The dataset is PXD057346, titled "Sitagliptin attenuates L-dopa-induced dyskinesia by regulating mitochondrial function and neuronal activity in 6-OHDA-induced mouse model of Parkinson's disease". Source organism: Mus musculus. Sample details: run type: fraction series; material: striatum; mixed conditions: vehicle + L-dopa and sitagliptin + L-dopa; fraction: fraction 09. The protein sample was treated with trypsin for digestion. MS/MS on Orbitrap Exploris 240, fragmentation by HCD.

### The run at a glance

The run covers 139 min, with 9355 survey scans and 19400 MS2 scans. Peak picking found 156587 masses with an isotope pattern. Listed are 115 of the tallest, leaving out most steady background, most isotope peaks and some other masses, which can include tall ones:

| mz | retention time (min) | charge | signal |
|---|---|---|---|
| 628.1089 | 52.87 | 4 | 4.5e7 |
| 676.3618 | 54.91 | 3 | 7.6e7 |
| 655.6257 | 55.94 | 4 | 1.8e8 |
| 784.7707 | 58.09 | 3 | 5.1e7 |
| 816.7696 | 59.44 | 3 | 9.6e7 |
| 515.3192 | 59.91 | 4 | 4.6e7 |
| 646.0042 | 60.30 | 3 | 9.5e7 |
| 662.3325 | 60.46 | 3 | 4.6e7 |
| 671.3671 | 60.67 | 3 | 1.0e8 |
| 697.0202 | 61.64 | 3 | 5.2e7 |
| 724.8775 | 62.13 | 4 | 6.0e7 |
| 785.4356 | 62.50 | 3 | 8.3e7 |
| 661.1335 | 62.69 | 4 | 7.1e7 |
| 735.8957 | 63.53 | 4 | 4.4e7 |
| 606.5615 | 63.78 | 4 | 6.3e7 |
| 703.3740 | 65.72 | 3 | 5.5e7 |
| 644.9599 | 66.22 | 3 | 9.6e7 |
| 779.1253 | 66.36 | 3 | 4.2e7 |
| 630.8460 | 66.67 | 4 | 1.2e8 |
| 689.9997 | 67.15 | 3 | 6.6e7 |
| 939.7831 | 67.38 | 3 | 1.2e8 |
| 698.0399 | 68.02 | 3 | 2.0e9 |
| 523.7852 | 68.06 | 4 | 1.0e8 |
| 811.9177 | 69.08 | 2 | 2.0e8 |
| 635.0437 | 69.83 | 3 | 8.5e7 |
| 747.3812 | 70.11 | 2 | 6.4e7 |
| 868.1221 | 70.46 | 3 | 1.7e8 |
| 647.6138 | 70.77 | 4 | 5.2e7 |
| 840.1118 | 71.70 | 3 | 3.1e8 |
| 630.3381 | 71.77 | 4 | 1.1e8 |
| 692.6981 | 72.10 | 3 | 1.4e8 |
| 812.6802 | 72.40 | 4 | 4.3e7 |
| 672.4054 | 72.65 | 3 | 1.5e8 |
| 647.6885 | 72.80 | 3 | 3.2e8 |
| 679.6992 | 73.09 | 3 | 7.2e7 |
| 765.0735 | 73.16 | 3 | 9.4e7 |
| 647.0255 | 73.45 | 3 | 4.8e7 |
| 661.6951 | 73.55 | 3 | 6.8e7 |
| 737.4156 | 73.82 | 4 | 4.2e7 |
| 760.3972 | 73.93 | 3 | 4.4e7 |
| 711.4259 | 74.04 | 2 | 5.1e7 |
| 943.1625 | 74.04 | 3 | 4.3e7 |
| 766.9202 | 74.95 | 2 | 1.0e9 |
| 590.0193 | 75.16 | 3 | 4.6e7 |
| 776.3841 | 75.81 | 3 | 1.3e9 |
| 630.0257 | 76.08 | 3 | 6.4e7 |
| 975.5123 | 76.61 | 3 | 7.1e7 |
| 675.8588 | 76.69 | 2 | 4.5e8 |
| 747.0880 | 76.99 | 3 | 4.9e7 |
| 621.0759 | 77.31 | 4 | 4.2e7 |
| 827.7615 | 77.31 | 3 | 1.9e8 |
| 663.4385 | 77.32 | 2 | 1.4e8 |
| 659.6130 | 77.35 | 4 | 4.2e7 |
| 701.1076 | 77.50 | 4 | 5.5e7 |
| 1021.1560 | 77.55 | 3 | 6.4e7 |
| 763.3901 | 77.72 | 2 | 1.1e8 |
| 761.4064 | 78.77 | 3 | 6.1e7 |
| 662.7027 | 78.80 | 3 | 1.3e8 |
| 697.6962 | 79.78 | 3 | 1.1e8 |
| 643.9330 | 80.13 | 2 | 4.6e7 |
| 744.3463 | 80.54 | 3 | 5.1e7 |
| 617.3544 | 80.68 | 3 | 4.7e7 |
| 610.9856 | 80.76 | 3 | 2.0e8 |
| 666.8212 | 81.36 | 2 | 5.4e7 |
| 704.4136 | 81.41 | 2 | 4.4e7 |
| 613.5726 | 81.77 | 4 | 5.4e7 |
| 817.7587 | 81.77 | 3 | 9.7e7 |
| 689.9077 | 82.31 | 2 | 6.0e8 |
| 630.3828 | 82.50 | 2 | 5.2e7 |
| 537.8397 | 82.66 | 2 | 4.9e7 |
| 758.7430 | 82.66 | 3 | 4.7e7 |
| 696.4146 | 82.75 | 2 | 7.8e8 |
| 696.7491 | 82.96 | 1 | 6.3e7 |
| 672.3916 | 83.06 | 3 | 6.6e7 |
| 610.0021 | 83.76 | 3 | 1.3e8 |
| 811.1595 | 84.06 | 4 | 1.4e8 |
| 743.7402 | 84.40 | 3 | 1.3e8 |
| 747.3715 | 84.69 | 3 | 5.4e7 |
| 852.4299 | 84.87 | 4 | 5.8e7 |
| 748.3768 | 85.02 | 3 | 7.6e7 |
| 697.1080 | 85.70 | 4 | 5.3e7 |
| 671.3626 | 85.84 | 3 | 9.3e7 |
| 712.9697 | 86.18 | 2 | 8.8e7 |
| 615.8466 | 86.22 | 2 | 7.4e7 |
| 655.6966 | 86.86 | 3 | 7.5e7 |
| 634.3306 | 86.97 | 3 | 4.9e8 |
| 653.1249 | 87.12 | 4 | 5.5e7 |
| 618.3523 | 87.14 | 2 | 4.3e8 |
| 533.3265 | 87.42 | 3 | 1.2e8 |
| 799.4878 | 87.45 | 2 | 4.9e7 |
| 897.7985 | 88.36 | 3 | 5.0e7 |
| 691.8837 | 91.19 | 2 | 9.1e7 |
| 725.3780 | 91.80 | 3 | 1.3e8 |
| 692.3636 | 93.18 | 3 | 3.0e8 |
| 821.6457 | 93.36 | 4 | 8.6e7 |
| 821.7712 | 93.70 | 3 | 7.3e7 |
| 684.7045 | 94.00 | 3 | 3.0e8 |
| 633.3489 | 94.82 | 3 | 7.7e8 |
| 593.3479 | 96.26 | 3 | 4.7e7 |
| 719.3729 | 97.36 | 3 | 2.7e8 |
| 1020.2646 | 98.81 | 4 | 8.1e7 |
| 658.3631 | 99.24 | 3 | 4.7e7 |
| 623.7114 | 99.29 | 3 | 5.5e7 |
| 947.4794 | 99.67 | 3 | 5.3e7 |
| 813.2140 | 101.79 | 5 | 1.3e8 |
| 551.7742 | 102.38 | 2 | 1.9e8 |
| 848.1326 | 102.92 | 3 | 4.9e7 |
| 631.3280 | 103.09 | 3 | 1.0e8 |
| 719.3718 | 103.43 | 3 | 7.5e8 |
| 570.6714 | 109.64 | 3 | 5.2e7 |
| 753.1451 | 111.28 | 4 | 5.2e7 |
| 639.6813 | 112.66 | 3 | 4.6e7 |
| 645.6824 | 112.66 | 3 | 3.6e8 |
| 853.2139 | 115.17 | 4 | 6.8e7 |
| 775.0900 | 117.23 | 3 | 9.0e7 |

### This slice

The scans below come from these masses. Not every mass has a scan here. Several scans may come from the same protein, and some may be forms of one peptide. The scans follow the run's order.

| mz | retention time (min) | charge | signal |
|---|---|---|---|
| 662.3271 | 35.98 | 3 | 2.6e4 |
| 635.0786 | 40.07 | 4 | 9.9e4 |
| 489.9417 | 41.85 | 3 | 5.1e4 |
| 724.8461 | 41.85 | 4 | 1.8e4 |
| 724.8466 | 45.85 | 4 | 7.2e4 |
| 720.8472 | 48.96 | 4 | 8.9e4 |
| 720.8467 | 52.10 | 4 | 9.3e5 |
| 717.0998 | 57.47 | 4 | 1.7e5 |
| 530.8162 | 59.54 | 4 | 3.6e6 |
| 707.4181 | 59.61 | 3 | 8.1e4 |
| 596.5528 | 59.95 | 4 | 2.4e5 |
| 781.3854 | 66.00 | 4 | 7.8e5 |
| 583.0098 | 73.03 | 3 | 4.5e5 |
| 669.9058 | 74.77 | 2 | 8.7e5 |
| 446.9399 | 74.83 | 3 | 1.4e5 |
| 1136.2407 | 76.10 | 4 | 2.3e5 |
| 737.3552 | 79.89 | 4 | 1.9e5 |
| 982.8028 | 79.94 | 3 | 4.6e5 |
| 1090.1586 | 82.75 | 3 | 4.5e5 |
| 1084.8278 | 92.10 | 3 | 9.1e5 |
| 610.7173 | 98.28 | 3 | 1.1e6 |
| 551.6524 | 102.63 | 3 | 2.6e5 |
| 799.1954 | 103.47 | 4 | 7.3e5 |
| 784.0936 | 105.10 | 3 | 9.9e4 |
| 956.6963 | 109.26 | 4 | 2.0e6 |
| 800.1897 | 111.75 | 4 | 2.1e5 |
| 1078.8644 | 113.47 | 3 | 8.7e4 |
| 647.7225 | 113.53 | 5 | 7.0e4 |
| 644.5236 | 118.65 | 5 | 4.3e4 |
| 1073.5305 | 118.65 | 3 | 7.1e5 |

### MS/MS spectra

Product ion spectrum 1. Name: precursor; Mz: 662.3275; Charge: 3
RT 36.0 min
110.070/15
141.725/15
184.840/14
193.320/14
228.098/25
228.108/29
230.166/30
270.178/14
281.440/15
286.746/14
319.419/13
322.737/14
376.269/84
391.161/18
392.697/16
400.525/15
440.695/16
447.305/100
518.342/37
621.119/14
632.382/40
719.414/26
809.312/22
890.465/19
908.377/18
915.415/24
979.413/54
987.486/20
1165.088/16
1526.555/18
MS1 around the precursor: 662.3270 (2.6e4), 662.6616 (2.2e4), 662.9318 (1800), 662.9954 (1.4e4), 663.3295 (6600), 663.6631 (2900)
Best match: M(+15.99)DENRFVAVTSSNAAK(+229.16)
Estimated probability: 0.99
Assignments: 447.305 [y2]; 376.269 [y1]; 979.413 [b8]; 632.382 [y4]; 518.342 [y3]; 230.166 [whole tag]; 719.414 [y5]; 915.415 [b8-CH4SO]; 809.312 [b6]; 890.465 [y7-NH3]; 908.377 [b7]; 270.178 [int VAV]

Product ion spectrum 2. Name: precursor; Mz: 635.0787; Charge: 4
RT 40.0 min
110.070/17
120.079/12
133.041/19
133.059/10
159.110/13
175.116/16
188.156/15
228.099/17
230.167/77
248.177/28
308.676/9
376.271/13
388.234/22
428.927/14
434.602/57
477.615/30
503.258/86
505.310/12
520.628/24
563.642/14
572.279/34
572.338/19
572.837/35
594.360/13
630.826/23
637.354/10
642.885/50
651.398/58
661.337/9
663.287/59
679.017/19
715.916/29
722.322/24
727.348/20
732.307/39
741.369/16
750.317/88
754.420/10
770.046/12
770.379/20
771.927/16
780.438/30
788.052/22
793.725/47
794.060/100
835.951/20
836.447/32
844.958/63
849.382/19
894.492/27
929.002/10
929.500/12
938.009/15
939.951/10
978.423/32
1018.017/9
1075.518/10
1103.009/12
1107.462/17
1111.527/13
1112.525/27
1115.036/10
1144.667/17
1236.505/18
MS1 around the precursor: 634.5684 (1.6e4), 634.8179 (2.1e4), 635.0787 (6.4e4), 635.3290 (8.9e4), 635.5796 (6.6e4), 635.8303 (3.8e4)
Best match: (+229.16)-SADC(+57.02)SVEEEPWK(+229.16)REK(+229.16)
Estimated probability: 0.99
Assignments: 750.317 [b5]; 503.258 [b3]; 230.167 [whole tag]; 844.958 [y9++]; 663.287 [b4]; 651.398 [y6++]; 434.602 [y6+++]; 642.885 [y6-NH3++]; 732.307 [b5-H2O]; 978.423 [b7]; 836.447 [y9-NH3++]; 780.438 [y8++]; 477.615 [y7+++]; 715.916 [y7++]; 894.492 [y10++]; 520.628 [y8+++]; 722.322 [a5]; 630.826 [precursor-NH3++++]; 388.234 [b2]; 835.951 [y9-H2O++]; 133.041 [immonium C(cam)]; 679.017 [y12+++]; 849.382 [b6]; 1236.505 [b9]; 1107.462 [b8]; 771.927 [y8-NH3++]; 938.009 [y11++]; 563.642 [y9+++]; 376.271 [y1]; 594.360 [y5-NH3++]; 929.500 [y11-NH3++]; 505.310 [y2]; 929.002 [y11-H2O++]; 1018.017 [y12++]

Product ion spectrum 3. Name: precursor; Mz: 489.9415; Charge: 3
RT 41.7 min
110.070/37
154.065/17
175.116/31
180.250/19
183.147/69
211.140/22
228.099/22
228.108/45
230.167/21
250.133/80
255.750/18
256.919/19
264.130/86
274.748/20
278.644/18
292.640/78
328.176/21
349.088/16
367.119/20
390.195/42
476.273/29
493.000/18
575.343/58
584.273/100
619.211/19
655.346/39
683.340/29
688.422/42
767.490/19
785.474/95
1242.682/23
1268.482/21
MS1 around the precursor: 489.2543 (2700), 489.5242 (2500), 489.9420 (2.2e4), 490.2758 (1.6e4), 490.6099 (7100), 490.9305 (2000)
Best match: (+229.16)-C(+57.02)HGVPLVTISR
Estimated probability: 0.99
Assignments: 584.273 [b3]; 785.474 [y7]; 264.130 [b2++]; 292.640 [b3++]; 183.147 [int PL-CO]; 575.343 [y5]; 390.195 [b1]; 688.422 [y6]; 655.346 [a4]; 110.070 [immonium H]; 175.116 [y1]; 683.340 [b4]; 476.273 [y4]; 211.140 [int PL]; 230.167 [whole tag]

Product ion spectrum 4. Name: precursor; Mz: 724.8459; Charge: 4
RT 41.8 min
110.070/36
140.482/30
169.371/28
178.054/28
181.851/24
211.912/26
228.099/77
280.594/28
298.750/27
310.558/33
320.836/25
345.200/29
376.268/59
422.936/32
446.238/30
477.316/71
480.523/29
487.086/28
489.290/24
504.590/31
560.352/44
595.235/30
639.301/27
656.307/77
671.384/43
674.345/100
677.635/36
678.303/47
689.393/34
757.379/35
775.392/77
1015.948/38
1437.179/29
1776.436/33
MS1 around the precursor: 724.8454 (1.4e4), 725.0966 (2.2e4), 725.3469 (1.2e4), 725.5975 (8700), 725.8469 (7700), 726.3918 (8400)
Best match: (+229.16)-SELDTIDSQHRM(+15.99)QEDIEM(+15.99)TK(+229.16)
Estimated probability: 0.90
Assignments: 674.345 [b4]; 775.392 [b5]; 477.316 [y2]; 376.268 [y1]; 560.352 [y3-CH4SO]; 1015.948 [b15++]; 110.070 [immonium H]; 677.635 [b15+++]; 757.379 [b5-H2O]; 689.393 [y4-CH4SO]; 504.590 [b11+++]; 446.238 [b2]; 639.301 [b14+++]

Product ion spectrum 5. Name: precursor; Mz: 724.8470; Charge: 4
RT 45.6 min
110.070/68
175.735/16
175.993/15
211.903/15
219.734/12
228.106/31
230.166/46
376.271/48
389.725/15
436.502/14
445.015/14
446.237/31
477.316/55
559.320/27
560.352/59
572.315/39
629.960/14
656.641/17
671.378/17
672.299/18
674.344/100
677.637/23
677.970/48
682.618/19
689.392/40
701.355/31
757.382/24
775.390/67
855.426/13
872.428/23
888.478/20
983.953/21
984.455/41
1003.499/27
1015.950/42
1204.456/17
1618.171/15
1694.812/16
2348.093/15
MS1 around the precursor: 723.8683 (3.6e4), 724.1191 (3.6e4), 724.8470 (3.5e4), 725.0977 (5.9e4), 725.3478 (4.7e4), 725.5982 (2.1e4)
The same precursor as scan 4, but 4 min later. Recurring here: that scan's b2, b4, b5, b15++, b15+++, y1 and y2.
Best match: (+229.16)-SELDTIDSQHRM(+15.99)QEDIEM(+15.99)TK(+229.16)
Estimated probability: 0.90
Assignments: 674.344 [b4]; 110.070 [immonium H]; 775.390 [b5]; 560.352 [y3-CH4SO]; 477.316 [y2]; 677.970 [b15+++ 13C]; 376.271 [y1]; 230.166 [whole tag]; 1015.950 [b15++]; 689.392 [y4-CH4SO]; 446.237 [b2]; 1003.499 [b7]; 559.320 [b3]; 757.382 [b5-H2O]; 677.637 [b15+++]; 888.478 [b6]

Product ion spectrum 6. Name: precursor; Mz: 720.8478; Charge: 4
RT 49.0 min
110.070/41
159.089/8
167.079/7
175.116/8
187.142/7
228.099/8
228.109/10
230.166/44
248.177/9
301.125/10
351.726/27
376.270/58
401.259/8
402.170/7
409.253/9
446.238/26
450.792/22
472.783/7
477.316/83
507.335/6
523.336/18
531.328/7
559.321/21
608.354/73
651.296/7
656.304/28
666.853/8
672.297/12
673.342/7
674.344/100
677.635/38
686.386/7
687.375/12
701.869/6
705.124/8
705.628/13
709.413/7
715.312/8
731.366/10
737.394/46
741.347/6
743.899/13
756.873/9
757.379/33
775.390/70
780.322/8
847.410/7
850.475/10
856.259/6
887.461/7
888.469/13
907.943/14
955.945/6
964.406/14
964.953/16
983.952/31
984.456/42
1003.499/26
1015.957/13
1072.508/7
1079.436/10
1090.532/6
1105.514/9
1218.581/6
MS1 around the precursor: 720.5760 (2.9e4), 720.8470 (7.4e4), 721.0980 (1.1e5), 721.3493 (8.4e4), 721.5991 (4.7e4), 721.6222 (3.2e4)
Compared with scan 4, this peptide measures about 15.99 Da lighter. The peaks in common include scan 4's b2, b4, b5, b15++, b15+++, y1 and y2.
Best match: (+229.16)-SELDTIDSQHRM(+15.99)QEDIEMTK(+229.16)
Estimated probability: 0.99
Assignments: 674.344 [b4]; 477.316 [y2]; 608.354 [y3]; 775.390 [b5]; 376.270 [y1]; 737.394 [y4]; 230.166 [whole tag]; 110.070 [immonium H]; 677.635 [b15+++]; 757.379 [b5-H2O]; 446.238 [b2]; 1003.499 [b7]; 559.321 [b3]; 1015.957 [b15++]; 888.469 [b6]; 850.475 [y5]; 531.328 [a3]; 1090.532 [b8]; 1218.581 [b9]
Probably co-isolated: (+229.16)-SQLEC(+57.02)HSDQNM(+15.99)HQAEEWFK(+229.16) (4+, m/z 720.33): 523.336 [y2]; 687.375 [b4]; 709.413 [y3]; 847.410 [b5]; 984.456 [b6]

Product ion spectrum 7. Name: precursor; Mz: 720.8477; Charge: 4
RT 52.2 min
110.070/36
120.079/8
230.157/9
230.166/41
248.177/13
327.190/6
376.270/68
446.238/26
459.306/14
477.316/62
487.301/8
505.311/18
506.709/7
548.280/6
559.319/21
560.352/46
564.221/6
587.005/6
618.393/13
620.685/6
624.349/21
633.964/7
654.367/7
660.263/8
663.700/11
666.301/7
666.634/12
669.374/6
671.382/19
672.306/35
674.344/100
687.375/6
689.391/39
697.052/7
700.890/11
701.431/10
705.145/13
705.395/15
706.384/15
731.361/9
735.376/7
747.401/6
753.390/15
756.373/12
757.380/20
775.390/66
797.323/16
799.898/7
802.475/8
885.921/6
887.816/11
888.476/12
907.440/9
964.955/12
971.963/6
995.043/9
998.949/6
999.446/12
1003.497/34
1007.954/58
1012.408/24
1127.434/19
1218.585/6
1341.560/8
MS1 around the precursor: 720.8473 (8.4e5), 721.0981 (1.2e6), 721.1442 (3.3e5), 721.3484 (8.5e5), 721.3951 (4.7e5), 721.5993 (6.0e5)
Same precursor as scan 6, but 3 min later. A modification may sit on another residue here, which would move the fragments between the two sites. The peaks in common include that scan's b3, b4, b5, b6, b7, b9, y1 and y2.
Best match: (+229.16)-SELDTIDSQHRMQEDIEM(+15.99)TK(+229.16)
Estimated probability: 0.99
Assignments: 674.344 [b4]; 376.270 [y1]; 775.390 [b5]; 477.316 [y2]; 1007.954 [b15++]; 560.352 [y3-CH4SO]; 230.166 [whole tag]; 689.391 [y4-CH4SO]; 110.070 [immonium H]; 672.306 [b15+++]; 1003.497 [b7]; 446.238 [b2]; 624.349 [y3]; 559.319 [b3]; 757.380 [b5-H2O]; 753.390 [y4]; 459.306 [y2-H2O]; 999.446 [b15-NH3++]; 888.476 [b6]; 756.373 [b11++]; 230.157 [y2-H2O++]; 802.475 [y5-CH4SO]; 735.376 [y4-H2O]; 633.964 [b14+++]; 747.401 [a5]; 998.949 [b15-H2O++]; 885.921 [b13++]; 1218.585 [b9]

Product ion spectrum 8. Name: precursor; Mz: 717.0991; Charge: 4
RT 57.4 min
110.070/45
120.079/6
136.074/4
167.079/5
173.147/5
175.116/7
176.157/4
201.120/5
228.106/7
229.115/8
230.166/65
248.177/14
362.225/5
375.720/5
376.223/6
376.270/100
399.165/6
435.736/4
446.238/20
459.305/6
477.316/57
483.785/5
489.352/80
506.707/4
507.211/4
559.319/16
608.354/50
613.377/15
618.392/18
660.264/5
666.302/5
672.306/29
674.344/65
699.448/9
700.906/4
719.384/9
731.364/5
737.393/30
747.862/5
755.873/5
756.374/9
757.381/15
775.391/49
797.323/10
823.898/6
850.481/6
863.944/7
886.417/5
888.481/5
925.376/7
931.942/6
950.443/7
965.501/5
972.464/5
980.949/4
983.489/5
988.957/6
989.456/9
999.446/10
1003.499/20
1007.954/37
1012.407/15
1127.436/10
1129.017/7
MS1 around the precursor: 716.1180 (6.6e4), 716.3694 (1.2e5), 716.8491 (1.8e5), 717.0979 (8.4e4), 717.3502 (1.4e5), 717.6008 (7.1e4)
Best match: (+229.16)-SELDTIDSQHRMQEDIEMTK(+229.16) selected as M+1
Estimated probability: 0.99
Assignments: 376.270 [y1]; 674.344 [b4]; 230.166 [whole tag]; 477.316 [y2]; 608.354 [y3]; 775.391 [b5]; 110.070 [immonium H]; 1007.954 [b15++]; 737.393 [y4]; 672.306 [b15+++]; 1003.499 [b7]; 446.238 [b2]; 559.319 [b3]; 757.381 [b5-H2O]; 999.446 [b15-NH3++]; 756.374 [b11++]; 719.384 [y4-H2O]; 989.456 [y14++ 13C]; 229.115 [int LD]; 1129.017 [b17++]; 950.443 [b14++]; 988.957 [y14++]; 850.481 [y5]; 459.305 [y2-H2O]; 823.898 [y11++]; 965.501 [y6]; 888.481 [b6]; 747.862 [b11-NH3++]; 201.120 [int LD-CO]

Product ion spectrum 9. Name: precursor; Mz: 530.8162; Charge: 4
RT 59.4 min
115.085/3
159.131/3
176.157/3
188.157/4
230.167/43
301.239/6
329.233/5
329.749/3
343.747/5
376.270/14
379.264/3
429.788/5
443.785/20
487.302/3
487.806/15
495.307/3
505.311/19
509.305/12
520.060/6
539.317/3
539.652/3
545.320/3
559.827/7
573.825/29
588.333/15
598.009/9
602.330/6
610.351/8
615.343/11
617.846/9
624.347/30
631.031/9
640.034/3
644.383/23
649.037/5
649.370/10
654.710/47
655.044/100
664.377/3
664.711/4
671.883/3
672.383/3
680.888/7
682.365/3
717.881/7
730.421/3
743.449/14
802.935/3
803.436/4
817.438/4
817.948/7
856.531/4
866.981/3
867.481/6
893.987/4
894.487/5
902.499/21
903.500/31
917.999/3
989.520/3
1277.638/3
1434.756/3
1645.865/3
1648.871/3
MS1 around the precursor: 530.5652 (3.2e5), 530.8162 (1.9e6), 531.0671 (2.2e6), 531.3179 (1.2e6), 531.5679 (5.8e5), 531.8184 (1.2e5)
Best match: (+229.16)-VK(+229.16)AEMETLVREK(+229.16)
Estimated probability: 0.99
Assignments: 230.167 [whole tag]; 624.347 [b7++]; 573.825 [b6++]; 644.383 [y3-NH3]; 443.785 [b4++]; 505.311 [y2]; 487.806 [y6++]; 376.270 [y1]; 743.449 [y4-NH3]; 509.305 [b5++]; 615.343 [b7-H2O++]; 598.009 [y11+++]; 617.846 [y8++]; 680.888 [b8++]; 717.881 [y10++]; 301.239 [a1]; 343.747 [b2++]; 329.233 [b1]; 856.531 [y5-NH3]; 672.383 [b8-H2O++ 13C]; 379.264 [b3++]; 539.652 [b10+++ 13C]; 730.421 [b9++]; 487.302 [y2-H2O]; 539.317 [b10+++]; 671.883 [b8-H2O++]; 1434.756 [y10]; 682.365 [y9++]

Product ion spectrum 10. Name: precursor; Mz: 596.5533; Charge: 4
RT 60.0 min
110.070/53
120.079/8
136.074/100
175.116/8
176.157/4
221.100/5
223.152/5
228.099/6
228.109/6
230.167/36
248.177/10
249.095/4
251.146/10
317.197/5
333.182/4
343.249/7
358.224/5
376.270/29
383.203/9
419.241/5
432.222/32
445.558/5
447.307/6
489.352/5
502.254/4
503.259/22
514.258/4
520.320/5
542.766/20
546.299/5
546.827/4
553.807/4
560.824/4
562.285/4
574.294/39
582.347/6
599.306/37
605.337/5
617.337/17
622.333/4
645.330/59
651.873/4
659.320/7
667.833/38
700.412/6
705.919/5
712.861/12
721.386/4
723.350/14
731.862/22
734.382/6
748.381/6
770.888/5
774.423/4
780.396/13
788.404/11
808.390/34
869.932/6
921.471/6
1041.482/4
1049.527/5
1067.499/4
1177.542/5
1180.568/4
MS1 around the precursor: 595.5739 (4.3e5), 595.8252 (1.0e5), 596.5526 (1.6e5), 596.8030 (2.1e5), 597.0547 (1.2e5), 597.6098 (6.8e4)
Best match: (+229.16)-SN(+0.98)AAAYLQHLC(+57.02)YRNDK(+229.16)
Estimated probability: 0.99
Assignments: 136.074 [immonium Y]; 645.330 [b5]; 110.070 [immonium H]; 574.294 [b4]; 667.833 [y8++]; 599.306 [y7++]; 230.167 [whole tag]; 808.390 [b6]; 432.222 [b2]; 376.270 [y1]; 503.259 [b3]; 731.862 [y9++]; 542.766 [y6++]; 617.337 [a5]; 723.350 [y9-NH3++]; 780.396 [a6]; 788.404 [y10++]; 251.146 [int HL]; 659.320 [y8-NH3++]; 921.471 [b7]; 869.932 [y11++]; 546.299 [a4]; 445.558 [y8+++]; 317.197 [b1]; 605.337 [y3]; 1049.527 [b8]; 223.152 [int HL-CO]; 1067.499 [y6-NH3]

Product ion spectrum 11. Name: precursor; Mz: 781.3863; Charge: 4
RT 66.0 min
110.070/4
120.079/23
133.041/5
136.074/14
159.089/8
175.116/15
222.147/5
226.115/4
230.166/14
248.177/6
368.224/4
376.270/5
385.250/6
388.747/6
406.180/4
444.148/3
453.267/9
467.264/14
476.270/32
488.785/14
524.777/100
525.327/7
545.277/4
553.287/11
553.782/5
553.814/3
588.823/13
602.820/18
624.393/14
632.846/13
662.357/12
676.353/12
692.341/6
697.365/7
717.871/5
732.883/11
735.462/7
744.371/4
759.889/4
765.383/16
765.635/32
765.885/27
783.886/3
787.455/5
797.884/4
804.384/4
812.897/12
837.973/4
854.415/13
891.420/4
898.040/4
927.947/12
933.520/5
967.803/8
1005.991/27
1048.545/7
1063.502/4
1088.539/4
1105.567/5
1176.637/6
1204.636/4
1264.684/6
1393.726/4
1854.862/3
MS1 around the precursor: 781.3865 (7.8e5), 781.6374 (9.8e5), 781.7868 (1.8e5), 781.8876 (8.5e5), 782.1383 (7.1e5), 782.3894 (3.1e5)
Best match: (+229.16)-GRVVYEN(+0.98)GVFM(+15.99)C(+57.02)AEGTGK(+229.16)FC(+57.02)PLR
Estimated probability: 0.99
Assignments: 524.777 [b7++]; 765.635 [precursor-CH4SO++++ 13C]; 765.885 [precursor-CH4SO++++ 13C2]; 120.079 [immonium F]; 602.820 [b9++]; 765.383 [precursor-CH4SO++++]; 175.116 [y1]; 467.264 [b6++]; 624.393 [b4-NH3]; 230.166 [whole tag]; 136.074 [immonium Y]; 632.846 [y9++]; 676.353 [b10++]; 812.897 [y12++]; 732.883 [y11++]; 553.287 [b8++]; 1048.545 [b7]; 525.327 [b3-NH3]; 697.365 [y10++]; 385.250 [y3]; 1176.637 [a9]; 692.341 [y5]; 1264.684 [y9]; 933.520 [b6]; 1105.567 [b8]; 787.455 [b5-NH3]; 222.147 [b2++]; 133.041 [immonium C(cam)]; 1204.636 [b9]; 545.277 [y4]; 1393.726 [y10]; 1088.539 [b8-NH3]; 368.224 [y3-NH3]; 804.384 [y12-NH3++]; 553.814 [y7++]

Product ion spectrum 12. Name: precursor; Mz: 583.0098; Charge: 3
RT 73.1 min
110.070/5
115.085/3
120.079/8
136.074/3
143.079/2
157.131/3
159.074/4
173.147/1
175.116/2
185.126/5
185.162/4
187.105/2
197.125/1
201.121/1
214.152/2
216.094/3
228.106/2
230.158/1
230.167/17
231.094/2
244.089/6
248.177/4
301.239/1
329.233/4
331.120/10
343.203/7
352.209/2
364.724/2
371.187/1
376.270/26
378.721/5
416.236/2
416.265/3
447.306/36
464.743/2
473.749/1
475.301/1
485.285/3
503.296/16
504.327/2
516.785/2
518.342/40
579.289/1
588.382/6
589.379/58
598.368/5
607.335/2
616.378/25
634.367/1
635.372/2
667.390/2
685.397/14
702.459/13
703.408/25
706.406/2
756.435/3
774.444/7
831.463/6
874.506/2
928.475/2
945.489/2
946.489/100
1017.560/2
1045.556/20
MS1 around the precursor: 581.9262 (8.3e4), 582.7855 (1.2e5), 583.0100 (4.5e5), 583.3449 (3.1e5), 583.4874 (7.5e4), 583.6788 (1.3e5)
Best match: (+229.16)-VSSISAGDVIAAAK(+229.16)
Estimated probability: 0.99
Assignments: 946.489 [b8]; 589.379 [y4]; 518.342 [y3]; 447.306 [y2]; 376.270 [y1]; 616.378 [b4]; 703.408 [b5]; 1045.556 [b9]; 230.167 [whole tag]; 503.296 [b3]; 685.397 [b5-H2O]; 702.459 [y5]; 331.120 [int SAGD]; 774.444 [b6]; 244.089 [int AGD]; 831.463 [b7]; 588.382 [a4]; 185.126 [int IA]; 598.368 [b4-H2O]; 329.233 [b1]; 159.074 [int SA]; 157.131 [int IA-CO]; 115.085 [int AA-CO]; 485.285 [b3-H2O]; 756.435 [b6-H2O]; 416.265 [b2]; 216.094 [int SAG]; 1017.560 [a9]; 143.079 [int AA]; 928.475 [b8-H2O]; 475.301 [a3]; 301.239 [a1]; 201.121 [int SI]

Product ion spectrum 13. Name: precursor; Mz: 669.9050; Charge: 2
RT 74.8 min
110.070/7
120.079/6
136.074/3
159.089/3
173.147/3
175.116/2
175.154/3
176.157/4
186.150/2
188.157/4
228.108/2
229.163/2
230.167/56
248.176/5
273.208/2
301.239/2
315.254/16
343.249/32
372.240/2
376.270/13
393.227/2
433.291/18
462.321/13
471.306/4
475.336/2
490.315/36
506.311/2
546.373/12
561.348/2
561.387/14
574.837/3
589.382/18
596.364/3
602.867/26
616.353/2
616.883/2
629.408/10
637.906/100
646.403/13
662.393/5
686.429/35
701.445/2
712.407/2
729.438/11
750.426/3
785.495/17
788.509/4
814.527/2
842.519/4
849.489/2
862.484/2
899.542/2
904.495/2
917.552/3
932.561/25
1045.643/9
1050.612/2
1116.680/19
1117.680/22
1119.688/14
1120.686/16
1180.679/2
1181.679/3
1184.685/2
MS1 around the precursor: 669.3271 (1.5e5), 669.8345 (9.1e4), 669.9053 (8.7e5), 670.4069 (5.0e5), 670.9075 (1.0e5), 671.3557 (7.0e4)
Best match: (+229.16)-LFVGM(+15.99)LGK(+229.16)
Estimated probability: 0.99
Assignments: 637.906 [precursor-CH4SO++]; 230.167 [whole tag]; 490.315 [b2]; 686.429 [y5-CH4SO]; 343.249 [b1]; 932.561 [y7-CH4SO]; 589.382 [b3]; 433.291 [y2]; 785.495 [y6-CH4SO]; 315.254 [a1]; 561.387 [a3]; 376.270 [y1]; 462.321 [a2]; 646.403 [b4]; 546.373 [y3]; 729.438 [b5-CH4SO]; 629.408 [y4-CH4SO]; 120.079 [immonium F]; 842.519 [b6-CH4SO]; 750.426 [y5]; 899.542 [b7-CH4SO]; 849.489 [y6]

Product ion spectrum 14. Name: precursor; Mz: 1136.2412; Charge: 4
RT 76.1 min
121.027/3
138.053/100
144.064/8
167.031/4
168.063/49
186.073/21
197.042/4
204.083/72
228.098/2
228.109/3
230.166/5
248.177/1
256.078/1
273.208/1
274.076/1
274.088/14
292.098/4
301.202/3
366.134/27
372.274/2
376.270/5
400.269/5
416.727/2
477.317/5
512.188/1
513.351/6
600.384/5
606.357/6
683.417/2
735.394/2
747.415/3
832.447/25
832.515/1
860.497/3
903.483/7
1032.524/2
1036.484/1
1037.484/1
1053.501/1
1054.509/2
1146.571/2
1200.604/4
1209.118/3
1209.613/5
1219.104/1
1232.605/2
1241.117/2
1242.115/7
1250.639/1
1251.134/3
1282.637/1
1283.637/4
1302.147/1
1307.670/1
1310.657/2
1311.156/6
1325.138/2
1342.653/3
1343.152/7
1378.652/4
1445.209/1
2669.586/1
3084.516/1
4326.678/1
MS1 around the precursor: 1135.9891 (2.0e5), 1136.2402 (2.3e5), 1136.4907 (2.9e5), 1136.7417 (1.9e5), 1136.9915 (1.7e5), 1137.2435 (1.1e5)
Best match: (+229.16)-AVISM(+15.99)LNETMNEAPEETK(+229.16) plus an N-glycan near 2061 Da; its composition is open
Estimated probability: 0.90
Assignments: 138.053 [oxonium HexNAc fragment]; 204.083 [oxonium HexNAc]; 168.063 [oxonium HexNAc-2H2O]; 366.134 [oxonium HexHexNAc]; 832.447 [y5]; 186.073 [oxonium HexNAc-H2O]; 144.064 [oxonium HexNAc fragment]; 1343.152 [Y1++ 13C]; 903.483 [y6]; 513.351 [b3]; 606.357 [y3]; 400.269 [b2]; 230.166 [whole tag]; 376.270 [y1]; 600.384 [b4]; 477.317 [y2]; 1378.652 [y10]; 301.202 [b1]; 747.415 [b5]; 860.497 [b6]; 1342.653 [Y1++]; 1146.571 [y8]; 1032.524 [y7]; 416.727 [y5++]; 683.417 [b5-CH4SO]; 1241.117 [Y0++]; 735.394 [y4]; 372.274 [a2]; 273.208 [a1]; 512.188 [oxonium HexHexNAcFuc]

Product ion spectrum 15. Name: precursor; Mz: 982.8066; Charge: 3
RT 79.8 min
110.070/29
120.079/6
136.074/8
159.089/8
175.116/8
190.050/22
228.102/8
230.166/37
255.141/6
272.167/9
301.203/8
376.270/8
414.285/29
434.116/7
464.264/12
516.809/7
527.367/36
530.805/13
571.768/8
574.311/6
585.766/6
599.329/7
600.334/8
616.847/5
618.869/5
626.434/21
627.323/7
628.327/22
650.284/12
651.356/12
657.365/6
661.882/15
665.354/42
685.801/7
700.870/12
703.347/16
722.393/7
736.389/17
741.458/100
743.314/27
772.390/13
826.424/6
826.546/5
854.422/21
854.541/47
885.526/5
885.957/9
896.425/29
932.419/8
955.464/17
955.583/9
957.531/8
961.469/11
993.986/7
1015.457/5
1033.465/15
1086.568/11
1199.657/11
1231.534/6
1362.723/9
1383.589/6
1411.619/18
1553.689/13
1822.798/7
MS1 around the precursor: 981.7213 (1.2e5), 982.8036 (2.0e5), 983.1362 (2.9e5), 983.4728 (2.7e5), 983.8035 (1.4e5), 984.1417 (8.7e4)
Best match: (+229.16)-VVNDDC(+57.02)THEADVYIESGIIQQVGR
Estimated probability: 0.99
Assignments: 230.166 [whole tag]; 110.070 [immonium H]; 743.314 [b11++]; 1033.465 [b7]; 772.390 [b5]; 650.284 [b9++]; 1086.568 [y10]; 1199.657 [y11]; 1362.723 [y12]; 600.334 [y11++]; 136.074 [immonium Y]; 175.116 [y1]; 957.531 [y9]; 932.419 [b6]; 722.393 [y13-H2O++]; 685.801 [b10++]; 585.766 [b8++]; 657.365 [b4]; 1015.457 [b7-H2O]

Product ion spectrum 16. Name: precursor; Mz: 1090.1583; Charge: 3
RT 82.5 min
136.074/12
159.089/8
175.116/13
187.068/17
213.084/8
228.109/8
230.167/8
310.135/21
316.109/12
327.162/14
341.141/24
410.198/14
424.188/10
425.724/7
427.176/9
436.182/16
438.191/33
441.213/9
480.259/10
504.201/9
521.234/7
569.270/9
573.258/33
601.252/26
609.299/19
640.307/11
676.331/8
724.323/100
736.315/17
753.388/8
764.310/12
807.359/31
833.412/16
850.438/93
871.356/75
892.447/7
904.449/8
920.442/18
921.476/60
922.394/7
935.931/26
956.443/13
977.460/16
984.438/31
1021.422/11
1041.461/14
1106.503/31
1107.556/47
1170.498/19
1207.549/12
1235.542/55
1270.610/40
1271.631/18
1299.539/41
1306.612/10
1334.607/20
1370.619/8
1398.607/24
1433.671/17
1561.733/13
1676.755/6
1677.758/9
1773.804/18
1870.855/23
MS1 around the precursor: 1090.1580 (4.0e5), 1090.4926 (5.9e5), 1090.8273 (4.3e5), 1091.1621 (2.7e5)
Best match: (+229.16)-SYEDM(+15.99)IGEEVPPDQYYWAPLAQHER
Estimated probability: 0.99
Assignments: 724.323 [b4]; 850.438 [y7]; 871.356 [b5]; 921.476 [y8]; 1235.542 [b9-CH4SO]; 1107.556 [y9]; 1299.539 [b9]; 1270.610 [y10]; 438.191 [int PPDQ]; 807.359 [b5-CH4SO]; 984.438 [b6]; 1106.503 [b8-CH4SO]; 935.931 [y15++]; 601.252 [int PPDQY]; 341.141 [int PDQ]; 1398.607 [b10]; 1870.855 [y15]; 310.135 [int PPD]; 1334.607 [b10-CH4SO]; 1170.498 [b8]; 609.299 [b3]; 920.442 [b6-CH4SO]; 1773.804 [y14]; 187.068 [int GE]; 1433.671 [y11]; 977.460 [b7-CH4SO]; 833.412 [y7-NH3]; 1041.461 [b7]; 956.443 [a6]; 1561.733 [y12]; 175.116 [y1]; 764.310 [int PPDQYY]; 136.074 [immonium Y]; 316.109 [int GEE]; 640.307 [y5]; 480.259 [b2]; 424.188 [y3-NH3]; 441.213 [y3]; 504.201 [int PDQY]; 1677.758 [y13 13C]; 569.270 [y4]; 159.089 [immonium W]; 753.388 [y6]; 1370.619 [a10]; 230.167 [whole tag]; 213.084 [int PD]; 904.449 [y8-NH3]; 676.331 [int PLAQHE]; 425.724 [y7++]; 1676.755 [y13]

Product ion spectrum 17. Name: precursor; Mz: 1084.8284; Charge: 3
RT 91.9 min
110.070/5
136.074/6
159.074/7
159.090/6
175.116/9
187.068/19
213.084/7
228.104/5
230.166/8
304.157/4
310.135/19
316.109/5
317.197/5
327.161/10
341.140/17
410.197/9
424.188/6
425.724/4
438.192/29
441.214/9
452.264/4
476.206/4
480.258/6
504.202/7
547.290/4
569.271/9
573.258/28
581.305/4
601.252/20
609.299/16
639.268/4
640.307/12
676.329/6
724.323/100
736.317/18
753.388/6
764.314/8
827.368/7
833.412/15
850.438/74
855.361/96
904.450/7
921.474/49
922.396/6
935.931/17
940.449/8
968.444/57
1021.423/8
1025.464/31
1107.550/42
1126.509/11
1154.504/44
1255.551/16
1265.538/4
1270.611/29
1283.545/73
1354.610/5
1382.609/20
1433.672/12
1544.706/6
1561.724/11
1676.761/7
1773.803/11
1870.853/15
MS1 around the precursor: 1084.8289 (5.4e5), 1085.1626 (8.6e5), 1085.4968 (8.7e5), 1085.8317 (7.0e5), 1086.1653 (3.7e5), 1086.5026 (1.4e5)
Against scan 16, the neutral mass is about 15.99 Da lighter. Recurring here: scan 16's y9, y10, y11, y12, y13, y14, y15 and y15++. Shifted by that mass: scan 16's b5 to 855.361, b6 to 968.444, b7 to 1025.464, b8 to 1154.504, b9 to 1283.545.
Best match: (+229.16)-SYEDMIGEEVPPDQYYWAPLAQHER
Estimated probability: 0.99
Assignments: 724.323 [b4]; 855.361 [b5]; 850.438 [y7]; 1283.545 [b9]; 968.444 [b6]; 921.474 [y8]; 1154.504 [b8]; 1107.550 [y9]; 1025.464 [b7]; 438.192 [int PPDQ]; 1270.611 [y10]; 1382.609 [b10]; 601.252 [int PPDQY]; 310.135 [int PPD]; 187.068 [int GE]; 341.140 [int PDQ]; 935.931 [y15++]; 609.299 [b3]; 1255.551 [a9]; 1870.853 [y15]; 833.412 [y7-NH3]; 640.307 [y5]; 1433.672 [y11]; 1126.509 [a8]; 1561.724 [y12]; 1773.803 [y14]; 441.214 [y3]; 569.271 [y4]; 175.116 [y1]; 940.449 [a6]; 764.314 [int PPDQYY]; 230.166 [whole tag]; 159.074 [int GE-CO]; 504.202 [int PDQY]; 1676.761 [y13]; 827.368 [a5]; 213.084 [int PD]; 904.450 [y8-NH3]; 424.188 [y3-NH3]; 480.258 [b2]; 136.074 [immonium Y]; 159.090 [immonium W]; 1544.706 [y12-NH3]; 676.329 [int PLAQHE]; 753.388 [y6]; 316.109 [int GEE]; 1354.610 [a10]; 317.197 [b1]; 110.070 [immonium H]; 425.724 [y7++]; 581.305 [a3]; 304.157 [y2]; 1265.538 [b9-H2O]; 547.290 [int PLAQH]; 452.264 [a2]

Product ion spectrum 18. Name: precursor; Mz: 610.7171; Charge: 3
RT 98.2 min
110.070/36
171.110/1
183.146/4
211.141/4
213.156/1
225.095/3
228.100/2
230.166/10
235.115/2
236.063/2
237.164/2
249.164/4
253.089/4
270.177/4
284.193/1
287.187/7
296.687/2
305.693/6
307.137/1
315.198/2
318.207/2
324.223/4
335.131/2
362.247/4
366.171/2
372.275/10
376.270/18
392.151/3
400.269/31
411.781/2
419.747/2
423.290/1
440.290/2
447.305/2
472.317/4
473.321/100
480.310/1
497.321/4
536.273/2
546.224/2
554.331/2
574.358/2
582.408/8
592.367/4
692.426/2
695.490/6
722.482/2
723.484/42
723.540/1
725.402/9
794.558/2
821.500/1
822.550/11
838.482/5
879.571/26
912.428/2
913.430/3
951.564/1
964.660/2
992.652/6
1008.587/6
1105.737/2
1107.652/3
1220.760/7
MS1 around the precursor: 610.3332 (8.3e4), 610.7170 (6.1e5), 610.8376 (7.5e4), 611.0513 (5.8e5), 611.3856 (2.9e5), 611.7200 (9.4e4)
Best match: (+229.16)-GIPILVGLLDHPK(+229.16)
Estimated probability: 0.99
Assignments: 473.321 [y2]; 723.484 [b5]; 110.070 [immonium H]; 400.269 [b2]; 879.571 [b7]; 376.270 [y1]; 822.550 [b6]; 230.166 [whole tag]; 372.275 [a2]; 725.402 [y4]; 1220.760 [b10]; 287.187 [b1]; 992.652 [b8]; 695.490 [a5]; 1008.587 [y7]; 305.693 [y3++]; 838.482 [y5]; 497.321 [b3]; 592.367 [y3-H2O]; 324.223 [int IPI]; 183.146 [int IP-CO]; 253.089 [int DH]; 270.177 [int LVG]; 211.141 [int IP]; 225.095 [int DH-CO]; 1107.652 [y8]; 237.164 [y2++]; 794.558 [a6]; 366.171 [int LDH]; 419.747 [y5++]; 1105.737 [b9]; 554.331 [y8++]; 235.115 [int HP]; 964.660 [a8]; 284.193 [int GLL]; 171.110 [int GL]; 213.156 [int LV]; 480.310 [int PILVG]; 423.290 [int PILV]; 951.564 [y6]

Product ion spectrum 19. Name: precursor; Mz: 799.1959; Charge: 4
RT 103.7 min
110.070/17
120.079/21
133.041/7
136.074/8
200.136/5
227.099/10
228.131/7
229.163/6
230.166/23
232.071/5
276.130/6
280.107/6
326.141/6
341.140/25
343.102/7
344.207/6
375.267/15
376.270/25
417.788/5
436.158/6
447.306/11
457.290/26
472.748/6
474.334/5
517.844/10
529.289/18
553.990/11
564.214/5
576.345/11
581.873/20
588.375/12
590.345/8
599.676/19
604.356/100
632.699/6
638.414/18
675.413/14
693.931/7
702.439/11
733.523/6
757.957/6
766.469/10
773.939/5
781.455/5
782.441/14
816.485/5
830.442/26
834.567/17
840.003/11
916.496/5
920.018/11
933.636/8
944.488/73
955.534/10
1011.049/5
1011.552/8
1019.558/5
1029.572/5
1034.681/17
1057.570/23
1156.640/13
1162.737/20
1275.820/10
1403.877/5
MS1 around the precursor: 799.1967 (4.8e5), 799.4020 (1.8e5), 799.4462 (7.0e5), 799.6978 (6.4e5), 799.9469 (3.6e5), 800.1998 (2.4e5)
Best match: (+229.16)-NLFPENLVQAC(+57.02)FQQIQTVTK(+229.16)K(+229.16)
Estimated probability: 0.99
Assignments: 604.356 [b3]; 944.488 [b6]; 457.290 [b2]; 830.442 [b5]; 341.140 [int PEN]; 376.270 [y1]; 230.166 [whole tag]; 1057.570 [b7]; 120.079 [immonium F]; 1162.737 [y6]; 581.873 [y6++]; 638.414 [y7++]; 1034.681 [y5]; 834.567 [y3]; 1156.640 [b8]; 920.018 [y11++]; 840.003 [y10++]; 702.439 [y8++]; 1275.820 [y7]; 227.099 [int PE]; 955.534 [y12++]; 517.844 [y5++]; 766.469 [y9++]; 933.636 [y4]; 1011.552 [y13-NH3++ 13C]; 228.131 [int NL]; 133.041 [immonium C(cam)]; 693.931 [y8-NH3++]; 757.957 [y9-NH3++]; 276.130 [int FQ]; 344.207 [b1]; 436.158 [int C(+57.02)FQ]; 733.523 [y2]; 1011.049 [y13-NH3++]; 232.071 [int AC(+57.02)]; 1019.558 [y13++]; 916.496 [a6]; 1403.877 [y8]; 417.788 [y3++]; 564.214 [int C(+57.02)FQQ]; 1029.572 [a7]; 200.136 [int NL-CO]

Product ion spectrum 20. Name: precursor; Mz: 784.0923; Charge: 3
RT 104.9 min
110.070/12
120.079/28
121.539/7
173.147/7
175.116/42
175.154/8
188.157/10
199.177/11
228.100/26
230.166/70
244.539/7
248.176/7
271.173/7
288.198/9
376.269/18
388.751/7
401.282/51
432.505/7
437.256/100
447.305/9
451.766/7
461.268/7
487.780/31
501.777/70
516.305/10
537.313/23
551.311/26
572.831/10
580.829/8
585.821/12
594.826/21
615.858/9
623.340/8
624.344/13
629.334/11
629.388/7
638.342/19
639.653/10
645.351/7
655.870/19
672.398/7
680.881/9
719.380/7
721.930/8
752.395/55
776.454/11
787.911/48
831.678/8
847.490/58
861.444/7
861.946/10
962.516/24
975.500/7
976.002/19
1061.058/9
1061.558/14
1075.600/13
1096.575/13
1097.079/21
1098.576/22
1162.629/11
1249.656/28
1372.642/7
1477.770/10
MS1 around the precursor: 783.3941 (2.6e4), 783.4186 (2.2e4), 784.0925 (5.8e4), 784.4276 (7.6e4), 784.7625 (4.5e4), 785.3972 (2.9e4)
Best match: (+229.16)-K(+229.16)ND(+57.02)EVSSLDAFLDLIR
Estimated probability: 0.75
Alternative assignments: anything else (confidence 0.25)
Assignments: 437.256 [b3++]; 230.166 [whole tag]; 501.777 [b4++]; 847.490 [y7]; 752.395 [b9++]; 401.282 [y3]; 787.911 [b10++]; 175.116 [y1]; 120.079 [immonium F]; 1249.656 [y11]; 551.311 [b5++]; 962.516 [y8]; 594.826 [b6++]; 638.342 [b7++]; 1075.600 [y9]; 585.821 [b6-H2O++]; 1162.629 [y10]; 629.334 [b7-H2O++]; 776.454 [y6]; 516.305 [y4]; 1477.770 [y13]; 861.946 [b11++ 13C]; 288.198 [y2]; 861.444 [b11++]; 975.500 [b13++]; 629.388 [y5]; 271.173 [y2-NH3]

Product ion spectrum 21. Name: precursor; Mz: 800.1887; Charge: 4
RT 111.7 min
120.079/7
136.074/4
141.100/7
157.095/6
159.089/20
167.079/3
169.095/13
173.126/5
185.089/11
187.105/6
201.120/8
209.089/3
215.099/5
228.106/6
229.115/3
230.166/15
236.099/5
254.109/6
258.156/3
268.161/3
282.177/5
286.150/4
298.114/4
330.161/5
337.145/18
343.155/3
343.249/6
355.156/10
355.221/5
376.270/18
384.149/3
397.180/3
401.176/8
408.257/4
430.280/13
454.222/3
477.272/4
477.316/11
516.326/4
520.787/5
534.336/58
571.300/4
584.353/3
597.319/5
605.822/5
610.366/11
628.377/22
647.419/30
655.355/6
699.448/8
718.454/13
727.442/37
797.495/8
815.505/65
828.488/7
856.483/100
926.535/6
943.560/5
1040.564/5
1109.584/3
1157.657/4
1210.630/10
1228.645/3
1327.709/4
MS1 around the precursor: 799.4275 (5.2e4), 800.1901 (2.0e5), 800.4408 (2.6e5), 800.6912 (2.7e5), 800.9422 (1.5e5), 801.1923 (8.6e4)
Best match: (+229.16)-LSPTVEPSSTVVSLEWVDVQPAIGTK(+229.16)
Estimated probability: 0.99
Assignments: 856.483 [b6]; 815.505 [y6]; 534.336 [y3]; 727.442 [b5]; 647.419 [y4]; 628.377 [b4]; 159.089 [immonium W]; 376.270 [y1]; 230.166 [whole tag]; 718.454 [y5]; 169.095 [int PA]; 430.280 [b2]; 610.366 [b4-H2O]; 477.316 [y2]; 185.089 [int SP]; 1210.630 [b10-H2O]; 699.448 [a5]; 401.176 [int WVD]; 797.495 [y6-H2O]; 201.120 [int TV]; 141.100 [int PA-CO]; 828.488 [a6]; 187.105 [int VS]; 926.535 [y7-NH3]; 343.249 [b1]; 157.095 [int SP-CO]; 173.126 [int TV-CO]; 1040.564 [b8]; 943.560 [y7]; 282.177 [int PAI]; 330.161 [int TVE]; 215.099 [int VD]; 1157.657 [y9]; 516.326 [y3-H2O]; 286.150 [int WV]; 408.257 [y6++]; 571.300 [int PSSTVV]; 1327.709 [b11]; 258.156 [int WV-CO]; 1228.645 [b10]; 1109.584 [b9-H2O]; 229.115 [int VE]; 343.155 [int DVQ]; 167.079 [int SP-H2O]

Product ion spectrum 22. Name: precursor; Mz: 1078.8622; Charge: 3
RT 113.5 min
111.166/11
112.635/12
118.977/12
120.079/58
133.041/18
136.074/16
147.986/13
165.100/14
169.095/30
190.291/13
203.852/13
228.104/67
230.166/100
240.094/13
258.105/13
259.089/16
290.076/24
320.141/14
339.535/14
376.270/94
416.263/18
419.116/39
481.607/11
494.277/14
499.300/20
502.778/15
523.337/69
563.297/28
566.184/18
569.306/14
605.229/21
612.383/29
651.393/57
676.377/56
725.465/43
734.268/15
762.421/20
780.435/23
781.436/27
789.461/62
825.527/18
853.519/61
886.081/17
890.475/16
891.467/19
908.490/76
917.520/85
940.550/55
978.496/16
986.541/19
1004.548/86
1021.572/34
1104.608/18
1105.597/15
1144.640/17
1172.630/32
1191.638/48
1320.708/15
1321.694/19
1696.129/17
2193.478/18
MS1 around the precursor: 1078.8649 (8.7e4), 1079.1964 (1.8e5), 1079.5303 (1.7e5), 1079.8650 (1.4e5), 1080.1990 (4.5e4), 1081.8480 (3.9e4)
Best match: (+229.16)-VSM(+15.99)ILQSPAFC(+57.02)EELESM(+15.99)IQEQFK(+229.16)
Estimated probability: 0.99
Assignments: 230.166 [whole tag]; 376.270 [y1]; 1004.548 [b7]; 917.520 [b6]; 908.490 [y5]; 523.337 [y2]; 789.461 [b5]; 853.519 [b6-CH4SO]; 120.079 [immonium F]; 651.393 [y3]; 676.377 [b4]; 940.550 [b7-CH4SO]; 1191.638 [y8-CH4SO]; 725.465 [b5-CH4SO]; 419.116 [int C(+57.02)EE]; 1021.572 [y6]; 1172.630 [b9]; 169.095 [int PA]; 612.383 [b4-CH4SO]; 563.297 [b3]; 290.076 [int C(+57.02)E]; 780.435 [y4]; 605.229 [int PAFC(+57.02)E]; 499.300 [b3-CH4SO]; 762.421 [y4-H2O]; 891.467 [y5-NH3]; 986.541 [b7-H2O]; 416.263 [b2]; 1104.608 [y7-CH4SO]; 566.184 [int FC(+57.02)EE]; 133.041 [immonium C(cam)]; 1144.640 [a9]; 259.089 [int EE]; 890.475 [y5-H2O]; 502.778 [y6-NH3++]; 734.268 [int PAFC(+57.02)EE]; 258.105 [int QE]; 240.094 [int QE-H2O]

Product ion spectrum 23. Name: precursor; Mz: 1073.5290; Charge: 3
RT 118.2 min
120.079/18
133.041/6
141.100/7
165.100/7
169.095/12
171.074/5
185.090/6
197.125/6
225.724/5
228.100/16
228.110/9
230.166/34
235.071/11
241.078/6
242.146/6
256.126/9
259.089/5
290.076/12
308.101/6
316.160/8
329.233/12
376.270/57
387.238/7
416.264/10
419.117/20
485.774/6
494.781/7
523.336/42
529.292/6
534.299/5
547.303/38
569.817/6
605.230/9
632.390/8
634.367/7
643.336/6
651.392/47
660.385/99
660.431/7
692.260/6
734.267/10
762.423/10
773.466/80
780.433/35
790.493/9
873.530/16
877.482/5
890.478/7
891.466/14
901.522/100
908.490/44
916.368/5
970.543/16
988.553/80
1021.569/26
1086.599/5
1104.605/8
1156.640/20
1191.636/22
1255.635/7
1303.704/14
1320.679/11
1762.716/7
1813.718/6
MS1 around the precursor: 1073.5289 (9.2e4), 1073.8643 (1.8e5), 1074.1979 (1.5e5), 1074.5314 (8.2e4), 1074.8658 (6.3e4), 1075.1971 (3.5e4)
Compared with scan 22, this peptide measures about 16.00 Da lighter. The peaks in common include scan 22's b2, y1, y2, y3, y4, y5 and y6. Shifted by that mass: that scan's b3 to 547.303, b4 to 660.385, b5 to 773.466, b6 to 901.522, b7 to 988.553.
Best match: (+229.16)-VSMILQSPAFC(+57.02)EELESM(+15.99)IQEQFK(+229.16)
Estimated probability: 0.99
Assignments: 901.522 [b6]; 660.385 [b4]; 988.553 [b7]; 773.466 [b5]; 376.270 [y1]; 651.392 [y3]; 908.490 [y5]; 523.336 [y2]; 547.303 [b3]; 780.433 [y4]; 230.166 [whole tag]; 1021.569 [y6]; 1191.636 [y8-CH4SO]; 419.117 [int C(+57.02)EE]; 1156.640 [b9]; 120.079 [immonium F]; 970.543 [b7-H2O]; 873.530 [a6]; 891.466 [y5-NH3]; 1303.704 [b10]; 169.095 [int PA]; 290.076 [int C(+57.02)E]; 329.233 [b1]; 235.071 [int SM(+15.99)]; 1320.679 [y9-CH4SO]; 734.267 [int PAFC(+57.02)EE]; 416.264 [b2]; 762.423 [y4-H2O]; 256.126 [int SPA]; 605.230 [int PAFC(+57.02)E]; 1104.605 [y7-CH4SO]; 632.390 [a4]; 316.160 [int PAF]; 634.367 [y3-NH3]; 890.478 [y5-H2O]; 141.100 [int PA-CO]; 1255.635 [y8]; 308.101 [int FC(+57.02)]; 133.041 [immonium C(cam)]; 529.292 [b3-H2O]; 242.146 [int LQ]; 241.078 [int EE-H2O]; 185.090 [int SP]; 259.089 [int EE]

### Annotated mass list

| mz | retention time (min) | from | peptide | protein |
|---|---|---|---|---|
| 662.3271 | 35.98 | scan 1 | M(+15.99)DENRFVAVTSSNAAK(+229.16) | Dpysl5 |
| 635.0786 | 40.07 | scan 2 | (+229.16)-SADC(+57.02)SVEEEPWK(+229.16)REK(+229.16) | Slc1a2 |
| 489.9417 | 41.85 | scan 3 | (+229.16)-C(+57.02)HGVPLVTISR | Dpysl5 (or a close relative) |
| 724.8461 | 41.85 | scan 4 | (+229.16)-SELDTIDSQHRM(+15.99)QEDIEM(+15.99)TK(+229.16) | Slc1a2 |
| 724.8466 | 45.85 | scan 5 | (+229.16)-SELDTIDSQHRM(+15.99)QEDIEM(+15.99)TK(+229.16) | Slc1a2 |
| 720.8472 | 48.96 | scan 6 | (+229.16)-SELDTIDSQHRM(+15.99)QEDIEMTK(+229.16) | Slc1a2 |
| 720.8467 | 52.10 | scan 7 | (+229.16)-SELDTIDSQHRMQEDIEM(+15.99)TK(+229.16) | Slc1a2 |
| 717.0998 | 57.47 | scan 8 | (+229.16)-SELDTIDSQHRMQEDIEMTK(+229.16) selected as M+1 | Slc1a2 |
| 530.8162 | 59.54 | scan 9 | (+229.16)-VK(+229.16)AEMETLVREK(+229.16) | Dpysl5 |
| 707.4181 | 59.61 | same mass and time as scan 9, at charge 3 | (+229.16)-VK(+229.16)AEMETLVREK(+229.16) | Dpysl5 |
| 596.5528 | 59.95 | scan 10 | (+229.16)-SN(+0.98)AAAYLQHLC(+57.02)YRNDK(+229.16) | Ctnnd1 |
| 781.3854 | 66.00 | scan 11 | (+229.16)-GRVVYEN(+0.98)GVFM(+15.99)C(+57.02)AEGTGK(+229.16)FC(+57.02)PLR | Dpysl5 |
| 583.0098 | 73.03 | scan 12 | (+229.16)-VSSISAGDVIAAAK(+229.16) | Dpysl5 |
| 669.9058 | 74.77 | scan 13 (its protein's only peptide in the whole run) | (+229.16)-LFVGM(+15.99)LGK(+229.16) | Celf3 (or a close relative) (rests on one peptide) |
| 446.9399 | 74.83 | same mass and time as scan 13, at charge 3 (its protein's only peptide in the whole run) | (+229.16)-LFVGM(+15.99)LGK(+229.16) | Celf3 (or a close relative) (rests on one peptide) |
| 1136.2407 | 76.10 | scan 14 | (+229.16)-AVISM(+15.99)LNETMNEAPEETK(+229.16), glycosylated (about 2061 Da of glycan, composition uncertain) | Slc1a2 |
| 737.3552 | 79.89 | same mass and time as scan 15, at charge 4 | (+229.16)-VVNDDC(+57.02)THEADVYIESGIIQQVGR | Dpysl5 |
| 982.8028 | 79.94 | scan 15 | (+229.16)-VVNDDC(+57.02)THEADVYIESGIIQQVGR | Dpysl5 |
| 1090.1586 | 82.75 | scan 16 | (+229.16)-SYEDM(+15.99)IGEEVPPDQYYWAPLAQHER | Ctnnd1 |
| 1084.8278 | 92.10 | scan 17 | (+229.16)-SYEDMIGEEVPPDQYYWAPLAQHER | Ctnnd1 |
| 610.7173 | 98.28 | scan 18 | (+229.16)-GIPILVGLLDHPK(+229.16) | Ctnnd1 |
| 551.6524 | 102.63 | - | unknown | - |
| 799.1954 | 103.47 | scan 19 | (+229.16)-NLFPENLVQAC(+57.02)FQQIQTVTK(+229.16)K(+229.16) | Slc1a2 |
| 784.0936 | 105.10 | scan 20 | (+229.16)-K(+229.16)ND(+57.02)EVSSLDAFLDLIR (uncertain) | Slc1a2, if the peptide is right |
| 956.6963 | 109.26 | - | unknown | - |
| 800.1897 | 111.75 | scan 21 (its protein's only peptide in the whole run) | (+229.16)-LSPTVEPSSTVVSLEWVDVQPAIGTK(+229.16) | Astn2 (rests on one peptide) |
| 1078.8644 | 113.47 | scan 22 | (+229.16)-VSM(+15.99)ILQSPAFC(+57.02)EELESM(+15.99)IQEQFK(+229.16) | Add1 |
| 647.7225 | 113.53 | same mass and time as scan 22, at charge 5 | (+229.16)-VSM(+15.99)ILQSPAFC(+57.02)EELESM(+15.99)IQEQFK(+229.16) | Add1 |
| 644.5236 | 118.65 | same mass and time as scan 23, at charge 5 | (+229.16)-VSMILQSPAFC(+57.02)EELESM(+15.99)IQEQFK(+229.16) | Add1 |
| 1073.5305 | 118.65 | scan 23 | (+229.16)-VSMILQSPAFC(+57.02)EELESM(+15.99)IQEQFK(+229.16) | Add1 |

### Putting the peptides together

- Scans 1, 3, 9, 11, 12 and 15: 6 peptides of Dihydropyrimidinase-related protein 5 (Dpysl5, Q9EQF6). These scans cover residues 17-40, 141-152, 248-261, 368-383 and 432-465 of its 564 residues. 1 of the peptides could also come from a close relative.
- Scans 2, 4, 5, 6, 7, 8, 14 and 19: 4 peptides of Excitatory amino acid transporter 2 (Slc1a2, P43006). These scans cover residues 174-194, 209-226, 498-517 and 558-572 of its 572 residues. Scan 20 may belong here too.
- Scans 10, 16, 17 and 18: 3 peptides of Catenin delta-1 (Ctnnd1, P30999). These scans cover residues 320-344, 384-399 and 409-421 of its 938 residues.